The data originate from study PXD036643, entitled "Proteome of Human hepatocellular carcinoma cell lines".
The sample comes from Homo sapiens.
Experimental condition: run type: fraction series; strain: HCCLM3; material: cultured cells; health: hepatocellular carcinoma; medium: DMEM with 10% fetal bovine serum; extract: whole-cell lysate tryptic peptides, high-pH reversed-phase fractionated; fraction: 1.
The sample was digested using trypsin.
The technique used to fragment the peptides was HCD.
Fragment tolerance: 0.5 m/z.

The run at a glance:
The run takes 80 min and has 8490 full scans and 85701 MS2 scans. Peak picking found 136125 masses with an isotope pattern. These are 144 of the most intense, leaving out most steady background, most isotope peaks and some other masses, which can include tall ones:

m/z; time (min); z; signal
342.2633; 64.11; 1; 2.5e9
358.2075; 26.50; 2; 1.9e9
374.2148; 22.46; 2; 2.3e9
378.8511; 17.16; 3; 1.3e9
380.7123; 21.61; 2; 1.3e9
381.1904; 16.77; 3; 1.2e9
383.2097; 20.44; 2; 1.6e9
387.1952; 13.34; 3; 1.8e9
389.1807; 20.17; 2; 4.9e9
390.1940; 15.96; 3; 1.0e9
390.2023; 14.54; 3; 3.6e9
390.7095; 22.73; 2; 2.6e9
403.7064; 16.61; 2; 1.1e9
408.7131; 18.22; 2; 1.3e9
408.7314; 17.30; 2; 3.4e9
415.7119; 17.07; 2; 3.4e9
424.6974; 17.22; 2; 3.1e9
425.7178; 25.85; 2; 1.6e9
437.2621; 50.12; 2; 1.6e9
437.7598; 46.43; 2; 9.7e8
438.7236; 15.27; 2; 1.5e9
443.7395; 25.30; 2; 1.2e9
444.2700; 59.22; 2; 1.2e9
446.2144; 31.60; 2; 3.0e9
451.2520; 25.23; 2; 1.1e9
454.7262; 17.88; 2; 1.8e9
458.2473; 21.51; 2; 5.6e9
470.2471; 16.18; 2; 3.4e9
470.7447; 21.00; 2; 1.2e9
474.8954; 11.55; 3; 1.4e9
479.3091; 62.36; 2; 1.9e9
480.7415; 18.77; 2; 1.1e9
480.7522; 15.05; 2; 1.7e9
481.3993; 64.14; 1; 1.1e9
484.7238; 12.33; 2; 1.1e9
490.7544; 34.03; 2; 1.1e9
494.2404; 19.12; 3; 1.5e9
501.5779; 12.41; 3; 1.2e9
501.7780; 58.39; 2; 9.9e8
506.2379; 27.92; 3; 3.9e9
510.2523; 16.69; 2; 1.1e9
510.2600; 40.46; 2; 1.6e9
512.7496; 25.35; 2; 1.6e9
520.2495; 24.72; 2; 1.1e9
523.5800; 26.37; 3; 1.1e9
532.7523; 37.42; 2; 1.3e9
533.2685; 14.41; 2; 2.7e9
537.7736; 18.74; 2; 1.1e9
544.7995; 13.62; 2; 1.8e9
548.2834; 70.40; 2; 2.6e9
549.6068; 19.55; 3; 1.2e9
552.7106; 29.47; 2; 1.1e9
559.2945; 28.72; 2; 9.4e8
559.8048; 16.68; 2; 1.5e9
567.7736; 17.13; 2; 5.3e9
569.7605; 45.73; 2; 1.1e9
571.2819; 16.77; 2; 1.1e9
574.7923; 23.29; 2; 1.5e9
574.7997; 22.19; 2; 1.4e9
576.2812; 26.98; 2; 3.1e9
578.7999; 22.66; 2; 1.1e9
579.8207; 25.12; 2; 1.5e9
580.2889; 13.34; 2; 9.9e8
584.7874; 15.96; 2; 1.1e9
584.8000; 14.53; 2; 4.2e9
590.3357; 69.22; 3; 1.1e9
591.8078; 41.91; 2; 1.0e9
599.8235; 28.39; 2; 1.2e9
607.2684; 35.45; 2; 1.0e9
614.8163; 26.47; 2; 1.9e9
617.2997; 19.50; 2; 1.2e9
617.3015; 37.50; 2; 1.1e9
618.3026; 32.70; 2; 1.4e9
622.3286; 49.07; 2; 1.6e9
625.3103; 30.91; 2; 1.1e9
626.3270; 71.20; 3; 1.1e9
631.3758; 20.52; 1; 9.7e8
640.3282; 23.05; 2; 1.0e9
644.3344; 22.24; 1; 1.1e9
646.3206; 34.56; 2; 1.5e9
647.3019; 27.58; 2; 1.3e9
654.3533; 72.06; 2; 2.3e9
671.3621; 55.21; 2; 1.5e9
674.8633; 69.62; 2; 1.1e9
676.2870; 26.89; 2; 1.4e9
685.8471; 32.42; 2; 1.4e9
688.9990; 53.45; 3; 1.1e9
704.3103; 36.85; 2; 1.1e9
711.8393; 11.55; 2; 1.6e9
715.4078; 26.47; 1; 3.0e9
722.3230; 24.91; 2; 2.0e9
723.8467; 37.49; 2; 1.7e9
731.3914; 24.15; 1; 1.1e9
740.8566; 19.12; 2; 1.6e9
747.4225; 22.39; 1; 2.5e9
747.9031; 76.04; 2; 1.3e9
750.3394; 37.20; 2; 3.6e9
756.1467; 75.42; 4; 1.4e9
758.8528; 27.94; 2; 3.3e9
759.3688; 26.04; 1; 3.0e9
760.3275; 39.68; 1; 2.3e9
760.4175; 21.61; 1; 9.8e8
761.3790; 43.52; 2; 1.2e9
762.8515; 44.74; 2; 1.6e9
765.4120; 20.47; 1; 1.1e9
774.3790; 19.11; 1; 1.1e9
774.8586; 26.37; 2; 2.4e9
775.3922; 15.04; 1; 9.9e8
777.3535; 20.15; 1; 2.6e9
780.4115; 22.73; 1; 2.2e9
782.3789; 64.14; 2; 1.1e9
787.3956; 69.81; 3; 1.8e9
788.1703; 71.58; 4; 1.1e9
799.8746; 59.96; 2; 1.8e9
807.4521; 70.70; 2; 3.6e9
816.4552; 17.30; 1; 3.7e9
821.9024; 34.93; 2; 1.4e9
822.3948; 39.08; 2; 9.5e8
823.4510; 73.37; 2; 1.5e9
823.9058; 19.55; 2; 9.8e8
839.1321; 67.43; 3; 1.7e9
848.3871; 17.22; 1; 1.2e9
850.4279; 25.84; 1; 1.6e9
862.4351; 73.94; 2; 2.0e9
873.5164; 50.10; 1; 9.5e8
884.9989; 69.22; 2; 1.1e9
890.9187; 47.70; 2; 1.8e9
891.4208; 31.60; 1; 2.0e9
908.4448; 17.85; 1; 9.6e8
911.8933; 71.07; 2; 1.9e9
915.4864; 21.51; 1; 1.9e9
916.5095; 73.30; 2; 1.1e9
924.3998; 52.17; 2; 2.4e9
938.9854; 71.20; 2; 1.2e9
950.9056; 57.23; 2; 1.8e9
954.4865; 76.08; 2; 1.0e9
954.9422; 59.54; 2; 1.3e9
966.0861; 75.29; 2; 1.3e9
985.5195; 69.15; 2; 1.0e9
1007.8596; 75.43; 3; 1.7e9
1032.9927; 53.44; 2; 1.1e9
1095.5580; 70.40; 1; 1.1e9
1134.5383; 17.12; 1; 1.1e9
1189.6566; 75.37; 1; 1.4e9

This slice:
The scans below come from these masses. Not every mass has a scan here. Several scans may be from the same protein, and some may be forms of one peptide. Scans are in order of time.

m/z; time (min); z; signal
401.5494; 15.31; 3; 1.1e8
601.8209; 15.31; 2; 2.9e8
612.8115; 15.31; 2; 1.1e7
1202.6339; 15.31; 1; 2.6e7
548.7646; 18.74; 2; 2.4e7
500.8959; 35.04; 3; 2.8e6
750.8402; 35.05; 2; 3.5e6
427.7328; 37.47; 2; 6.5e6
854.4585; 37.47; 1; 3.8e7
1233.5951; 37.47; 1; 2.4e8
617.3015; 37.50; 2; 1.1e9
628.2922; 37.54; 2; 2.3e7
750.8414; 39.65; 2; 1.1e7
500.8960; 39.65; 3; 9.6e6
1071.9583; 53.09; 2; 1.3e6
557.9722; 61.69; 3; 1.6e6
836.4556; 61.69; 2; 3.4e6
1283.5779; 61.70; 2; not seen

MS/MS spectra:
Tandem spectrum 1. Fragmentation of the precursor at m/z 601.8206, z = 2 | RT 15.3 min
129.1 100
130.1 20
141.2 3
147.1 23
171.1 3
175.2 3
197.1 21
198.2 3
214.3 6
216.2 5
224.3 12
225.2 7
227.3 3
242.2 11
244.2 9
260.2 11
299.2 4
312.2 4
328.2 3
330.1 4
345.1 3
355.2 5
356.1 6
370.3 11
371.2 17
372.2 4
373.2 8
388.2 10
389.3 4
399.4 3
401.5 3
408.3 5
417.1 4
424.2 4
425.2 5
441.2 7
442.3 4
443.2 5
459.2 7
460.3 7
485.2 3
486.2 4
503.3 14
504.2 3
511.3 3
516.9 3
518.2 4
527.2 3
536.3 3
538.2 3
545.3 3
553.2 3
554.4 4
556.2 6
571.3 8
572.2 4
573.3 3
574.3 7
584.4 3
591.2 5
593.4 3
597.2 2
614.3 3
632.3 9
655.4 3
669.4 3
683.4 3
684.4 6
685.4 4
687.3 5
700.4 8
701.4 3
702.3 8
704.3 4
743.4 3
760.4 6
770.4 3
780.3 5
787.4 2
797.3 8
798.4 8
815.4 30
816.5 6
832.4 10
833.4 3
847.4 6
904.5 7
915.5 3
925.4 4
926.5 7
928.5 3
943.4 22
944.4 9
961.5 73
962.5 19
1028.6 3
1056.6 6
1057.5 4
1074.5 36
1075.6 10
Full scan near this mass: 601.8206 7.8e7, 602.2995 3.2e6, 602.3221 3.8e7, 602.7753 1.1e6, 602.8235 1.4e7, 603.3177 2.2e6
Best match: KLGGSQEDQIK
Conf.: near certain
Protein: Transaldolase (TALDO1, P37837)
Fragment annotation: y(1) (147.1), y(2) (260.2), y(3) (388.2), y(4) (503.3), y(5) (632.3), y(6) (760.4), y(7) (847.4), y(8) (904.5), y(9) (961.5), y(10) (1074.5), b(2) (242.2), b(3) (299.2), b(4) (356.1), b(5) (443.2), b(6) (571.3), b(7) (700.4), b(8) (815.4), b(9) (943.4), y(1)-18 (129.1), y(3)-18 (370.3), y(3)-17 (371.2), y(4)-17 (486.2), y(5)-18 (614.3), b(2)-18 (224.3), b(5)-18 (425.2), b(6)-18 (553.2), b(6)-17 (554.4), b(7)-17 (683.4), b(8)-18 (797.3), b(8)-17 (798.4), b(9)-18 (925.4), b(9)-17 (926.5), a(2) (214.3), a(4) (328.2), a(8) (787.4), a(9) (915.5), a(10) (1028.6), y(3)-17 isotope (372.2), y(3) isotope (389.3), y(4) isotope (504.2), b(7) isotope (701.4), b(8) isotope (816.5), y(9) isotope (962.5), y(10) isotope (1075.6)

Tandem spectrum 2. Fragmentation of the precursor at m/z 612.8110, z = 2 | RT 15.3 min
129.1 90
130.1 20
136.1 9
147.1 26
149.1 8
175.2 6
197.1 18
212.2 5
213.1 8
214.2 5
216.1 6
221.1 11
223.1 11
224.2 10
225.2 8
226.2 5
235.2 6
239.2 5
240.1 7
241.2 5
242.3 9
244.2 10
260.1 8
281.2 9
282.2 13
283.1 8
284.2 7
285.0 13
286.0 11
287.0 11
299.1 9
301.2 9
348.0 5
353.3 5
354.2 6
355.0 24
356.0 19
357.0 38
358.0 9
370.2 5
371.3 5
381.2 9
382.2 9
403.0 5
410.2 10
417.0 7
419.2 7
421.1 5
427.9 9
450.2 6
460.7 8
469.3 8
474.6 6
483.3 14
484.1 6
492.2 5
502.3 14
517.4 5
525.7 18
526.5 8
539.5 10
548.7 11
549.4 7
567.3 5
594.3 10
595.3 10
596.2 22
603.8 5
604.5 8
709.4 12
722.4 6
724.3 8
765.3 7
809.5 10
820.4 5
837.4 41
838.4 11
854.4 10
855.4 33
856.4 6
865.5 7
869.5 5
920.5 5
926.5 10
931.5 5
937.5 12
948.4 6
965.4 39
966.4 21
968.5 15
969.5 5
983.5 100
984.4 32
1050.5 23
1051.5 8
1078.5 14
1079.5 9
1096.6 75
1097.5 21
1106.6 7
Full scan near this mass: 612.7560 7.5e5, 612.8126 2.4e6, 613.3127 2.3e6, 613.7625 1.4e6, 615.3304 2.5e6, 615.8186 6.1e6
Compared with scan 1, the neutral mass is about 21.98 Da heavier. Shared peaks include scan 1's b(2), b(3), y(1) and y(2). Moved by the same mass: that scan's b(8) to 837.4, b(9) to 965.4, y(7) to 869.5, y(8) to 926.5, y(9) to 983.5.
Best match: KLGGSQEDQIK plus a sodium ion in place of a proton (+21.982 Da), site not determined
Conf.: very likely
Protein: Transaldolase (TALDO1, P37837)
Fragment annotation: y(1) (147.1), y(2) (260.1), y(7) (869.5), y(8) (926.5), y(9) (983.5), y(9)(2+) (492.2), y(10) (1096.6), b(2) (242.3), b(3) (299.1), b(8) (837.4), b(9) (965.4), b(10) (1078.5), y(1)-18 (129.1), y(3)-18 (370.2), y(6)-17 (765.3), b(3)-18 (281.2), b(3)-17 (282.2), b(8)-17 (820.4), b(9)-17 (948.4), a(10) (1050.5), b(9)(2+) or y(9)-18(2+) (483.3), prec-18(2+) (603.8), b(8) isotope (838.4), y(9) isotope (984.4), y(10) isotope (1097.5)

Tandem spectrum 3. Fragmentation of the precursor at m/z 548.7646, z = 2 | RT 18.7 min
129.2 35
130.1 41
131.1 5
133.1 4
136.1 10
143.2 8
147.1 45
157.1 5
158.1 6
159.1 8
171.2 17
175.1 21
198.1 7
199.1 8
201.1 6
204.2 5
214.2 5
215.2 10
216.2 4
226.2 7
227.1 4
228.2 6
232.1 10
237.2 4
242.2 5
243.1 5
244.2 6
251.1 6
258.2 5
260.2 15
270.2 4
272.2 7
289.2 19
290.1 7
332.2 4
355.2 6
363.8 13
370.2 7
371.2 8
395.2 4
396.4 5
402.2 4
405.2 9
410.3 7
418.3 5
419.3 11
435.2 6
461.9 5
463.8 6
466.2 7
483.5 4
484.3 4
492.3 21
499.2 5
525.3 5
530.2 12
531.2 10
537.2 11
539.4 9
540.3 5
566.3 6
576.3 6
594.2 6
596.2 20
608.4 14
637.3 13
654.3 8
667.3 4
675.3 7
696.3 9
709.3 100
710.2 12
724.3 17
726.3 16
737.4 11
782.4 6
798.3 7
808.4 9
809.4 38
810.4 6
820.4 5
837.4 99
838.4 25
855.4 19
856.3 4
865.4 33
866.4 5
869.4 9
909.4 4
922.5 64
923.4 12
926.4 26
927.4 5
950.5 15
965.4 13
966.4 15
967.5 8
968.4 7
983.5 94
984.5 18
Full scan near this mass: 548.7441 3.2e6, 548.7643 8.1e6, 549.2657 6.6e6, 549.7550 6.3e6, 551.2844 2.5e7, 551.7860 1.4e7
Relative to scan 2, the neutral mass is about 128.09 Da lighter. Shared peaks include scan 2's y(1), y(2), y(7), y(8), y(9) and y(9)(2+). Shifted by that mass: that scan's b(3) to 171.2 (b(2) here), b(8) to 709.3 (b(7) here), b(9) to 837.4 (b(8) here), b(10) to 950.5 (b(9) here).
Best match: LGGSQEDQIK with a sodium ion in place of a proton (+21.982 Da) (unlocalised)
Conf.: very likely
Protein: Transaldolase (TALDO1, P37837)
Fragment annotation: y(1) (147.1), y(2) (260.2), y(4) (525.3), y(5) (654.3), y(6) (782.4), y(7) (869.4), y(8) (926.4), y(8)(2+) (463.8), y(9) (983.5), y(9)(2+) (492.3), b(2) (171.2), b(3) (228.2), b(7) (709.3), b(8) (837.4), b(9) (950.5), y(1)-18 (129.2), y(1)-17 (130.1), y(2)-18 (242.2), y(3)-18 (370.2), y(3)-17 (371.2), y(5)-17 (637.3), y(8)-17 (909.4), y(9)-18 (965.4), b(8)-17 (820.4), a(2) (143.2), b(7) isotope (710.2), b(8) isotope (838.4), y(8) isotope (927.4), y(9) isotope (984.5)

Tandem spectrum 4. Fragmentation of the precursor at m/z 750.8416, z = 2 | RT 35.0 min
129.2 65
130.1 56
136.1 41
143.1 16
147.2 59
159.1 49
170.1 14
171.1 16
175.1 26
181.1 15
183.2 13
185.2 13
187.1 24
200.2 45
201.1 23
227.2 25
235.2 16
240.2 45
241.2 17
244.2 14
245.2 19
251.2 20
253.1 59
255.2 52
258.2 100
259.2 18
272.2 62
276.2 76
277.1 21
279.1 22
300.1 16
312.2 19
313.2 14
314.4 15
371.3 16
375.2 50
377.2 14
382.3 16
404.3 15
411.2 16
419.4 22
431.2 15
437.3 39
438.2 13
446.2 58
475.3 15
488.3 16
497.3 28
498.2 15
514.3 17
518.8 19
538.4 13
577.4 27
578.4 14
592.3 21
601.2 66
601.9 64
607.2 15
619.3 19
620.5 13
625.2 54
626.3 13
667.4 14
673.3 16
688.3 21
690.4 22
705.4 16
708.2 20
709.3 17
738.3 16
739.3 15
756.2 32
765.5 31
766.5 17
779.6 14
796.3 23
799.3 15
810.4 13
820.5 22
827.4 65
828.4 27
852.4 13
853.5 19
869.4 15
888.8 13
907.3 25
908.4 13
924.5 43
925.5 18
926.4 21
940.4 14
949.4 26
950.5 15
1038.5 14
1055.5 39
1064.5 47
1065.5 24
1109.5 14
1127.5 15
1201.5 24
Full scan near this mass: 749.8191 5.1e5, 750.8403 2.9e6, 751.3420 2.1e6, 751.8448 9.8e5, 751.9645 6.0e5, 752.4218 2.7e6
Best match: WLHN(+0.98)EDQMAVEK
Conf.: very likely
Protein: Transaldolase (TALDO1, P37837)
Fragment annotation: y(1) (147.2), y(2) (276.2), y(3) (375.2), y(4) (446.2), y(5) (577.4), y(6) (705.4), y(7) (820.5), y(8) (949.4), y(8)(2+) (475.3), y(9) (1064.5), y(10) (1201.5), y(10)(2+) (601.2), b(2) (300.1), b(3) (437.3), b(6) (796.3), b(7) (924.5), b(8) (1055.5), y(1)-18 (129.2), b(7)-17 (907.3), b(9)-17 (1109.5), a(2) (272.2), b(3) isotope (438.2), b(7)-17 isotope (908.4), b(7) isotope (925.5), y(8) isotope (950.5), y(9) isotope (1065.5)

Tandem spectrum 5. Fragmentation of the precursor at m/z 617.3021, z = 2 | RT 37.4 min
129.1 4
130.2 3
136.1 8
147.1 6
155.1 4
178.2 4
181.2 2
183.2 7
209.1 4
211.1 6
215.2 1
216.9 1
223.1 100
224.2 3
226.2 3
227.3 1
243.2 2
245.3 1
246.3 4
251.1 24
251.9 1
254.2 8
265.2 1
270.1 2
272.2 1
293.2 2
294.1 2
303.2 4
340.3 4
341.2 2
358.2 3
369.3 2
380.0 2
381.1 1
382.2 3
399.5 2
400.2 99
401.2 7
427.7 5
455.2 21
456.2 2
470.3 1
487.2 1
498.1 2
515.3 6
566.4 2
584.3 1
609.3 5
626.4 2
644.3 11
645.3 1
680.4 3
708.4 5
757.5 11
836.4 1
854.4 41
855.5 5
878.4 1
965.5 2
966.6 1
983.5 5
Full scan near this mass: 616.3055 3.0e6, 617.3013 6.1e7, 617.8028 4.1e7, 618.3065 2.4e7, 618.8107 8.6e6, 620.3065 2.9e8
Best match: SYEPLEDPGVK
Conf.: near certain
Protein: Transaldolase (TALDO1, P37837)
Fragment annotation: y(1) (147.1), y(2) (246.3), y(3) (303.2), y(4) (400.2), y(5) (515.3), y(6) (644.3), y(7) (757.5), y(8) (854.4), y(8)(2+) (427.7), y(9) (983.5), b(2) (251.1), y(1)-18 (129.1), y(4)-18 (382.2), y(6)-18 (626.4), y(9)-18 (965.5), a(2) (223.1), Imm-Y (136.1), y(4) isotope (401.2), y(6) isotope (645.3), y(8) isotope (855.5), y(9)-18 isotope (966.6)

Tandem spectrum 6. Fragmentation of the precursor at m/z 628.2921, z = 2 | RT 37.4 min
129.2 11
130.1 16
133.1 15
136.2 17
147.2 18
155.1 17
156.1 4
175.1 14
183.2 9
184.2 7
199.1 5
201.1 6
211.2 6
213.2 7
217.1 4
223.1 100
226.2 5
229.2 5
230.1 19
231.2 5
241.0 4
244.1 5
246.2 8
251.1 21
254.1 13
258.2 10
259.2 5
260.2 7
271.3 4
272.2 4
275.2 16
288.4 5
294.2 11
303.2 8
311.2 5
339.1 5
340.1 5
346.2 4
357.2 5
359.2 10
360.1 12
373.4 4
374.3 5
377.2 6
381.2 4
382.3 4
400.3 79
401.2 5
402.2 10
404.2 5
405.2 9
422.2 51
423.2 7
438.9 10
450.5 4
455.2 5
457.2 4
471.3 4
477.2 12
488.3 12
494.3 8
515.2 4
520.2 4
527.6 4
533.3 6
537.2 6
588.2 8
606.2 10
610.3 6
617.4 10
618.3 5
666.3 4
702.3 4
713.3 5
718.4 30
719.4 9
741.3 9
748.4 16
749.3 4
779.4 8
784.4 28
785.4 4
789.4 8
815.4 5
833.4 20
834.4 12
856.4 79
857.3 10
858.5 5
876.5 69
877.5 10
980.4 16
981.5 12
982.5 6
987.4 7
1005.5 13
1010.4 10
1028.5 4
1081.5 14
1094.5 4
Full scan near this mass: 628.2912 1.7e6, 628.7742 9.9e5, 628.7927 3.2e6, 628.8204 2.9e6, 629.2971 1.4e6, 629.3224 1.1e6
Compared with scan 5, the neutral mass is about 21.98 Da heavier. Shared peaks include scan 5's b(2), y(1), y(2), y(3) and y(4). Moved by the same mass, divided by the ion's charge: scan 5's y(5) to 537.2, y(6) to 666.3, y(7) to 779.4, y(8) to 876.5, y(8)(2+) to 438.9.
Best match: SYEPLEDPGVK and a sodium ion in place of a proton (+21.982 Da), position not fixed by the fragments
Conf.: very likely
Protein: Transaldolase (TALDO1, P37837)
Fragment annotation: y(1) (147.2), y(2) (246.2), y(3) (303.2), y(4) (400.3), y(5) (537.2), y(6) (666.3), y(7) (779.4), y(8) (876.5), y(8)(2+) (438.9), y(9) (1005.5), b(2) (251.1), b(4) (477.2), b(7) (856.4), b(9) (1010.4), y(1)-18 (129.2), y(1)-17 (130.1), y(2)-17 (229.2), y(4)-18 (382.3), y(9)-18 (987.4), a(2) (223.1), a(10) (1081.5), Imm-Y (136.2), y(4) isotope (401.2), b(7) isotope (857.3), y(8) isotope (877.5)

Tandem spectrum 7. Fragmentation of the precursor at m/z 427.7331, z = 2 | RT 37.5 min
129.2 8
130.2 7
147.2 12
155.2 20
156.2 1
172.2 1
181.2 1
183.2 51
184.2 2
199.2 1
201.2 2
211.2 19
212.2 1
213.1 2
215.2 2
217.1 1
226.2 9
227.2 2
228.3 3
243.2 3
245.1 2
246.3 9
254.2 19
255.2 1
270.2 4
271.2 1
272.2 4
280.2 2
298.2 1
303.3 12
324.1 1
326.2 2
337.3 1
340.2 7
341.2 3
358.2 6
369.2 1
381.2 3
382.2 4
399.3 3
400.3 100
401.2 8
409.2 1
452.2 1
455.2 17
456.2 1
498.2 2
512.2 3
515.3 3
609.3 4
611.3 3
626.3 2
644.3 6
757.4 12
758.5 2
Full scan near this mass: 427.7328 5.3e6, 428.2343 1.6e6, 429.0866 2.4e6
Against scan 5, the neutral mass is about 379.14 Da lighter. The two peak together, so the shorter may have broken off the longer in the ion source. Shared peaks include that scan's y(1), y(2), y(3), y(4), y(5), y(6) and y(7).
Best match: PLEDPGVK
Conf.: near certain
Protein: Transaldolase (TALDO1, P37837)
Fragment annotation: y(1) (147.2), y(2) (246.3), y(3) (303.3), y(4) (400.3), y(5) (515.3), y(6) (644.3), y(7) (757.4), b(2) (211.2), b(3) (340.2), b(4) (455.2), b(6) (609.3), y(1)-18 (129.2), y(2)-18 (228.3), y(4)-18 (382.2), y(5)-17 (498.2), a(2) (183.2), y(4) isotope (401.2), b(4) isotope (456.2), y(7) isotope (758.5)

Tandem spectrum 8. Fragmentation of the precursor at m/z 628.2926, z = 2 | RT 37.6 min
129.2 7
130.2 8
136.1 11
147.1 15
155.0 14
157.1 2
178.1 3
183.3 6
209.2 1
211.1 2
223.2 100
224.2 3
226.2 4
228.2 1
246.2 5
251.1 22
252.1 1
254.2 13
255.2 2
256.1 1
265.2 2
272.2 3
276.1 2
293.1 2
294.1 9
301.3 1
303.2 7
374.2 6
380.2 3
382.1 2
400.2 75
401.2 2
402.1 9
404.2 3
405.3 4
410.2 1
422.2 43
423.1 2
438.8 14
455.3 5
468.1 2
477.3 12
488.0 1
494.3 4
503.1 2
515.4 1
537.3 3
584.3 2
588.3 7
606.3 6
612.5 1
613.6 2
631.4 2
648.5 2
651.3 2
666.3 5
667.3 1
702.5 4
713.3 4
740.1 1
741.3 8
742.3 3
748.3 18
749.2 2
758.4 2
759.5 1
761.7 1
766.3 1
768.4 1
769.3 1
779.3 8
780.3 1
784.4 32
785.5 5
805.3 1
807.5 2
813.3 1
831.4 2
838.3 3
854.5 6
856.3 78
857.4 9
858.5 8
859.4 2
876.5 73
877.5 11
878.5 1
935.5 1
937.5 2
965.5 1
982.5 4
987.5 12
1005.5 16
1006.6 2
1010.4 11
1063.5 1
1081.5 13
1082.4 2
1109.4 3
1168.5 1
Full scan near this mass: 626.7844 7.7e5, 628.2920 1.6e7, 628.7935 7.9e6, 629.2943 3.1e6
Same precursor as scan 6 and at about the same time. A modification may sit on another residue here, which would move the fragments between the two sites. Shared peaks include scan 6's y(2), y(3), y(4), y(6), y(7), y(8), y(8)(2+) and y(9).
Best match: SYEPLEDPGVK with a sodium ion in place of a proton (+21.982 Da); the site is not settled
Conf.: very likely
Protein: Transaldolase (TALDO1, P37837)
Fragment annotation: y(1) (147.1), y(2) (246.2), y(3) (303.2), y(4) (400.2), y(6) (666.3), y(7) (779.3), y(8) (876.5), y(8)(2+) (438.8), y(9) (1005.5), b(2) (251.1), b(3) (380.2), b(4) (477.3), b(6) (741.3), b(7) (856.3), b(9) (1010.4), b(10) (1109.4), y(9)-18 (987.5), b(7)-18 (838.3), a(2) (223.2), a(6) (713.3), a(10) (1081.5), Imm-Y (136.1), y(4) isotope (401.2), y(6) isotope (667.3), b(6) isotope (742.3), y(7) isotope (780.3), b(7) isotope (857.4), y(8) isotope (877.5), y(9) isotope (1006.6)

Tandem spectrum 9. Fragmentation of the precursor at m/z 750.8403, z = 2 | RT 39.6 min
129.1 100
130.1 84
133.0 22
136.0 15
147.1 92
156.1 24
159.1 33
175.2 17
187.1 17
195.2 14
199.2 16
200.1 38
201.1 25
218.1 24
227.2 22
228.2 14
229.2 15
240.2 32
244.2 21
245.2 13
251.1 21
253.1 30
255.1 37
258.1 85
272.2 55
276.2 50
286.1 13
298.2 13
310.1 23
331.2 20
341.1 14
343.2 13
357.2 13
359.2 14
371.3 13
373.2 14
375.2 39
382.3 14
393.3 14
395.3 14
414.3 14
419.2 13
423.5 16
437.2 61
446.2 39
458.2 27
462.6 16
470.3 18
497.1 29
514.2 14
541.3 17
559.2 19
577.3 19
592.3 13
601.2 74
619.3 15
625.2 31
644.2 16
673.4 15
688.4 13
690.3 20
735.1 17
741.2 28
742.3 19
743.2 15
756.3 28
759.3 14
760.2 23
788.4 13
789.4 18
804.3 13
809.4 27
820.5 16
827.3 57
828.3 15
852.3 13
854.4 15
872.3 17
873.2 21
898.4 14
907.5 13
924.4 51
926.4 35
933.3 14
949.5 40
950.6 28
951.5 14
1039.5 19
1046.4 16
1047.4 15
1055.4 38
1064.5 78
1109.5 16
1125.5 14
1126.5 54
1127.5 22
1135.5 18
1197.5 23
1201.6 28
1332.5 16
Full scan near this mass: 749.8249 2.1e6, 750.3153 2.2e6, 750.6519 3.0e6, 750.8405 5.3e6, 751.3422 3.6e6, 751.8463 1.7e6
Same precursor as scan 4, but 5 min later. Shared peaks include that scan's y(3), y(4), y(5), y(7), y(8), y(9), y(10) and y(10)(2+).
Best match: WLHN(+0.98)EDQMAVEK
Conf.: very likely
Could also be: WLHNEDQ(+0.98)MAVEK, long shot
Protein: Transaldolase (TALDO1, P37837)
Fragment annotation, taking the likeliest candidate: y(1) (147.1), y(2) (276.2), y(3) (375.2), y(4) (446.2), y(5) (577.3), y(7) (820.5), y(8) (949.5), y(9) (1064.5), y(10) (1201.6), y(10)(2+) (601.2), b(3) (437.2), b(7) (924.4), b(8) (1055.4), b(9) (1126.5), y(1)-18 (129.1), y(2)-18 (258.1), y(3)-18 (357.2), y(6)-17 (688.4), b(3)-18 (419.2), b(9)-17 (1109.5), a(2) (272.2), y(8) isotope (950.6), b(9) isotope (1127.5)

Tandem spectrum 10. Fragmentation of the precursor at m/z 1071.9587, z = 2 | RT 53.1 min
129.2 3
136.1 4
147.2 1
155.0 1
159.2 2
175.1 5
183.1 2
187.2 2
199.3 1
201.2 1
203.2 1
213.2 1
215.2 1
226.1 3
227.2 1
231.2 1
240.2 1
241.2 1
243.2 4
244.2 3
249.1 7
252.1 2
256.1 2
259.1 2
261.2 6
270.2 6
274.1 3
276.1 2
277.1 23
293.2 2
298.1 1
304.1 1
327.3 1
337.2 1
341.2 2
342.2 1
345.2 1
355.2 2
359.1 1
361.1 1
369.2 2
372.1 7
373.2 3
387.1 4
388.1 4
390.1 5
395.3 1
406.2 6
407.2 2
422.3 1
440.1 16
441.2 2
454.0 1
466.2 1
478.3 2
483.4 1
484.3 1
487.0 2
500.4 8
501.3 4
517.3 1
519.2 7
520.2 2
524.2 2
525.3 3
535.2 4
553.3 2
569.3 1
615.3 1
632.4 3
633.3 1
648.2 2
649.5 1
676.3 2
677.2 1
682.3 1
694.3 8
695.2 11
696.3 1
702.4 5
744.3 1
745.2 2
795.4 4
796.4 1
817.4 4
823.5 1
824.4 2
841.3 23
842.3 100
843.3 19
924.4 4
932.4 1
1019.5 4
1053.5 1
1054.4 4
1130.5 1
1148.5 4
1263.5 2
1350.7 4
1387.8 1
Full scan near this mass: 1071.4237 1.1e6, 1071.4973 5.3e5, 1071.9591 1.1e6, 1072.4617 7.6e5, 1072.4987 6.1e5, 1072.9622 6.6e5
Best match: LSSVMC(+57.02)DSDESDDSDILVR
Conf.: very likely
Protein: Coiled-coil domain-containing protein 82 (CCDC82, Q8N4S0)
Fragment annotation: y(1) (175.1), y(2) (274.1), y(4) (500.4), y(6) (702.4), y(7) (817.4), y(9) (1019.5), y(10) (1148.5), y(11)(2+) (632.4), y(12) (1350.7), b(3)-18 (270.2)

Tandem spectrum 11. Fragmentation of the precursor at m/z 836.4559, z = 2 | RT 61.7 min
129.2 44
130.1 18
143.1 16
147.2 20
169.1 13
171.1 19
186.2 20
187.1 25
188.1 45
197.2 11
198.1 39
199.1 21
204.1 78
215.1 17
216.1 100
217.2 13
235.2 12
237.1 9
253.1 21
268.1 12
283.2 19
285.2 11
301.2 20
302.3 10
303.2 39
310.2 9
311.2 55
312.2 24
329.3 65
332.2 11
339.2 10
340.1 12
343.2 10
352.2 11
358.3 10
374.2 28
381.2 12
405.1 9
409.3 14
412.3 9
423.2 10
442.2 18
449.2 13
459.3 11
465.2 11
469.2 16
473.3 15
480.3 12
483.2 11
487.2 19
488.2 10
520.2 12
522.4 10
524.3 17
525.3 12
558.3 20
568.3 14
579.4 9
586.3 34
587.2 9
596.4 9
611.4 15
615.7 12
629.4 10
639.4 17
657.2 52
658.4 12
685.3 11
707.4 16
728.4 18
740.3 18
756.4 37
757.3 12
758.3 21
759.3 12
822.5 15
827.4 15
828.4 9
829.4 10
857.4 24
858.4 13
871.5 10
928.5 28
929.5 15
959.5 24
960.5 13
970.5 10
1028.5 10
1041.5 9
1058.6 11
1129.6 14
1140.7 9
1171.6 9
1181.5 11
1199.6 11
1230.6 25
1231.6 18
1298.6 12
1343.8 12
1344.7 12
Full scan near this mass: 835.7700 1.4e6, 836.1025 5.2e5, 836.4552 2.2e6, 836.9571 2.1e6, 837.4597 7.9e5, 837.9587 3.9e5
Best match: NTLITAVHDSFVAVGK
Conf.: near certain
Protein: Telomere-associated protein RIF1 (RIF1, Q5UIP0)
Fragment annotation: y(1) (147.2), y(2) (204.1), y(3) (303.2), y(4) (374.2), y(5) (473.3), y(7) (707.4), y(8) (822.5), y(9) (959.5), y(9)(2+) (480.3), y(10) (1058.6), y(11) (1129.6), y(12) (1230.6), y(13) (1343.8), b(2) (216.1), b(3) (329.3), b(4) (442.2), b(11) (1199.6), b(12) (1298.6), y(1)-18 (129.2), y(2)-17 (187.1), y(3)-18 (285.2), b(2)-18 (198.1), b(3)-18 (311.2), b(6)-18 (596.4), a(2) (188.1), a(3) (301.2), a(6) (586.3), prec-18(2+) (827.4), y(9) isotope (960.5), y(12) isotope (1231.6), y(13) isotope (1344.7)

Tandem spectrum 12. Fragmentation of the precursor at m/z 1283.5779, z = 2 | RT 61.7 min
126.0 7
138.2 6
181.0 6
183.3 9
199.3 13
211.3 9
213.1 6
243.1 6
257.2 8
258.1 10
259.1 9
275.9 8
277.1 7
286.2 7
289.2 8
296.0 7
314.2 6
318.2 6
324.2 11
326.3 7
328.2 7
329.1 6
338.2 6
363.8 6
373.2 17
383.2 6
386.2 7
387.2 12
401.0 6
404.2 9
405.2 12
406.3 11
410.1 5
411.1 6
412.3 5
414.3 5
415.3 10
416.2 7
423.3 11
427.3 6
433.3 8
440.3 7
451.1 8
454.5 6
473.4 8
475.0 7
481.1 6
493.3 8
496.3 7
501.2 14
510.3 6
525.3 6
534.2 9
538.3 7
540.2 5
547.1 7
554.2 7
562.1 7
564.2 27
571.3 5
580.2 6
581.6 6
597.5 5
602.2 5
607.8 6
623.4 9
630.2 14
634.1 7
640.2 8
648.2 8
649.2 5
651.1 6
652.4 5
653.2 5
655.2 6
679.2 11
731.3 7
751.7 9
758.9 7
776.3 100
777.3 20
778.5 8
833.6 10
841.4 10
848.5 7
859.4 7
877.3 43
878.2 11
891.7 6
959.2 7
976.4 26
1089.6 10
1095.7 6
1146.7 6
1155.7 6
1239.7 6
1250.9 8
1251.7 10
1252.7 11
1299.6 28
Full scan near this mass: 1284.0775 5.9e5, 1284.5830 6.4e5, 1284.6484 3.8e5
Best match: ESSFEESNIEDPLIVTPDC(+57.02)QEK
Conf.: near certain
Protein: Serine/threonine-protein kinase greatwall (MASTL, Q96GX5)
Fragment annotation: y(3) (404.2), y(4) (564.2), y(5) (679.2), y(6) (776.3), y(7) (877.3), y(8) (976.4), y(9) (1089.6), y(11) (1299.6), b(4) (451.1), b(5) (580.2), y(2)-18 (258.1), y(3)-18 (386.2), y(3)-17 (387.2), y(4)-17 (547.1), b(3)-18 (286.2), b(4)-18 (433.3), b(5)-18 (562.1), y(6) isotope (777.3), y(7) isotope (878.2)

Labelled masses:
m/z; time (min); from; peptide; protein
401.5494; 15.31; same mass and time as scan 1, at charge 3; KLGGSQEDQIK; TALDO1
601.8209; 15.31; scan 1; KLGGSQEDQIK; TALDO1
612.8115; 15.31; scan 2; KLGGSQEDQIK with a sodium ion in place of a proton (+21.982 Da); the site is not settled; TALDO1
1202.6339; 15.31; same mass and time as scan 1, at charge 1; KLGGSQEDQIK; TALDO1
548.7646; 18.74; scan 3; LGGSQEDQIK + a sodium ion in place of a proton (+21.982 Da) (site open); TALDO1
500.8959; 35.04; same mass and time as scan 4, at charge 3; WLHN(+0.98)EDQMAVEK; TALDO1
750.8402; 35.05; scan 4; WLHN(+0.98)EDQMAVEK; TALDO1
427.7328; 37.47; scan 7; PLEDPGVK; TALDO1
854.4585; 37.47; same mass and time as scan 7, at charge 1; PLEDPGVK; TALDO1
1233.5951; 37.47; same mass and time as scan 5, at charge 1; SYEPLEDPGVK; TALDO1
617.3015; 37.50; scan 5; SYEPLEDPGVK; TALDO1
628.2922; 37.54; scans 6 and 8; SYEPLEDPGVK + a sodium ion in place of a proton (+21.982 Da) (site open); TALDO1
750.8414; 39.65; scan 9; WLHN(+0.98)EDQMAVEK (site uncertain); TALDO1
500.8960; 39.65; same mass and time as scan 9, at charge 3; WLHN(+0.98)EDQMAVEK (site uncertain); TALDO1
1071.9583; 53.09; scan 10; LSSVMC(+57.02)DSDESDDSDILVR; CCDC82
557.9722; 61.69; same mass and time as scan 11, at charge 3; NTLITAVHDSFVAVGK; RIF1
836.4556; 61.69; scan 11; NTLITAVHDSFVAVGK; RIF1
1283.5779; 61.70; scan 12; ESSFEESNIEDPLIVTPDC(+57.02)QEK; MASTL

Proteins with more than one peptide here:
- Scans 1, 2, 3, 4, 5, 6, 7, 8 and 9: 5 peptides of Transaldolase (TALDO1, P37837). These scans cover residues 71-81, 205-215 and 296-307 of its 337 residues.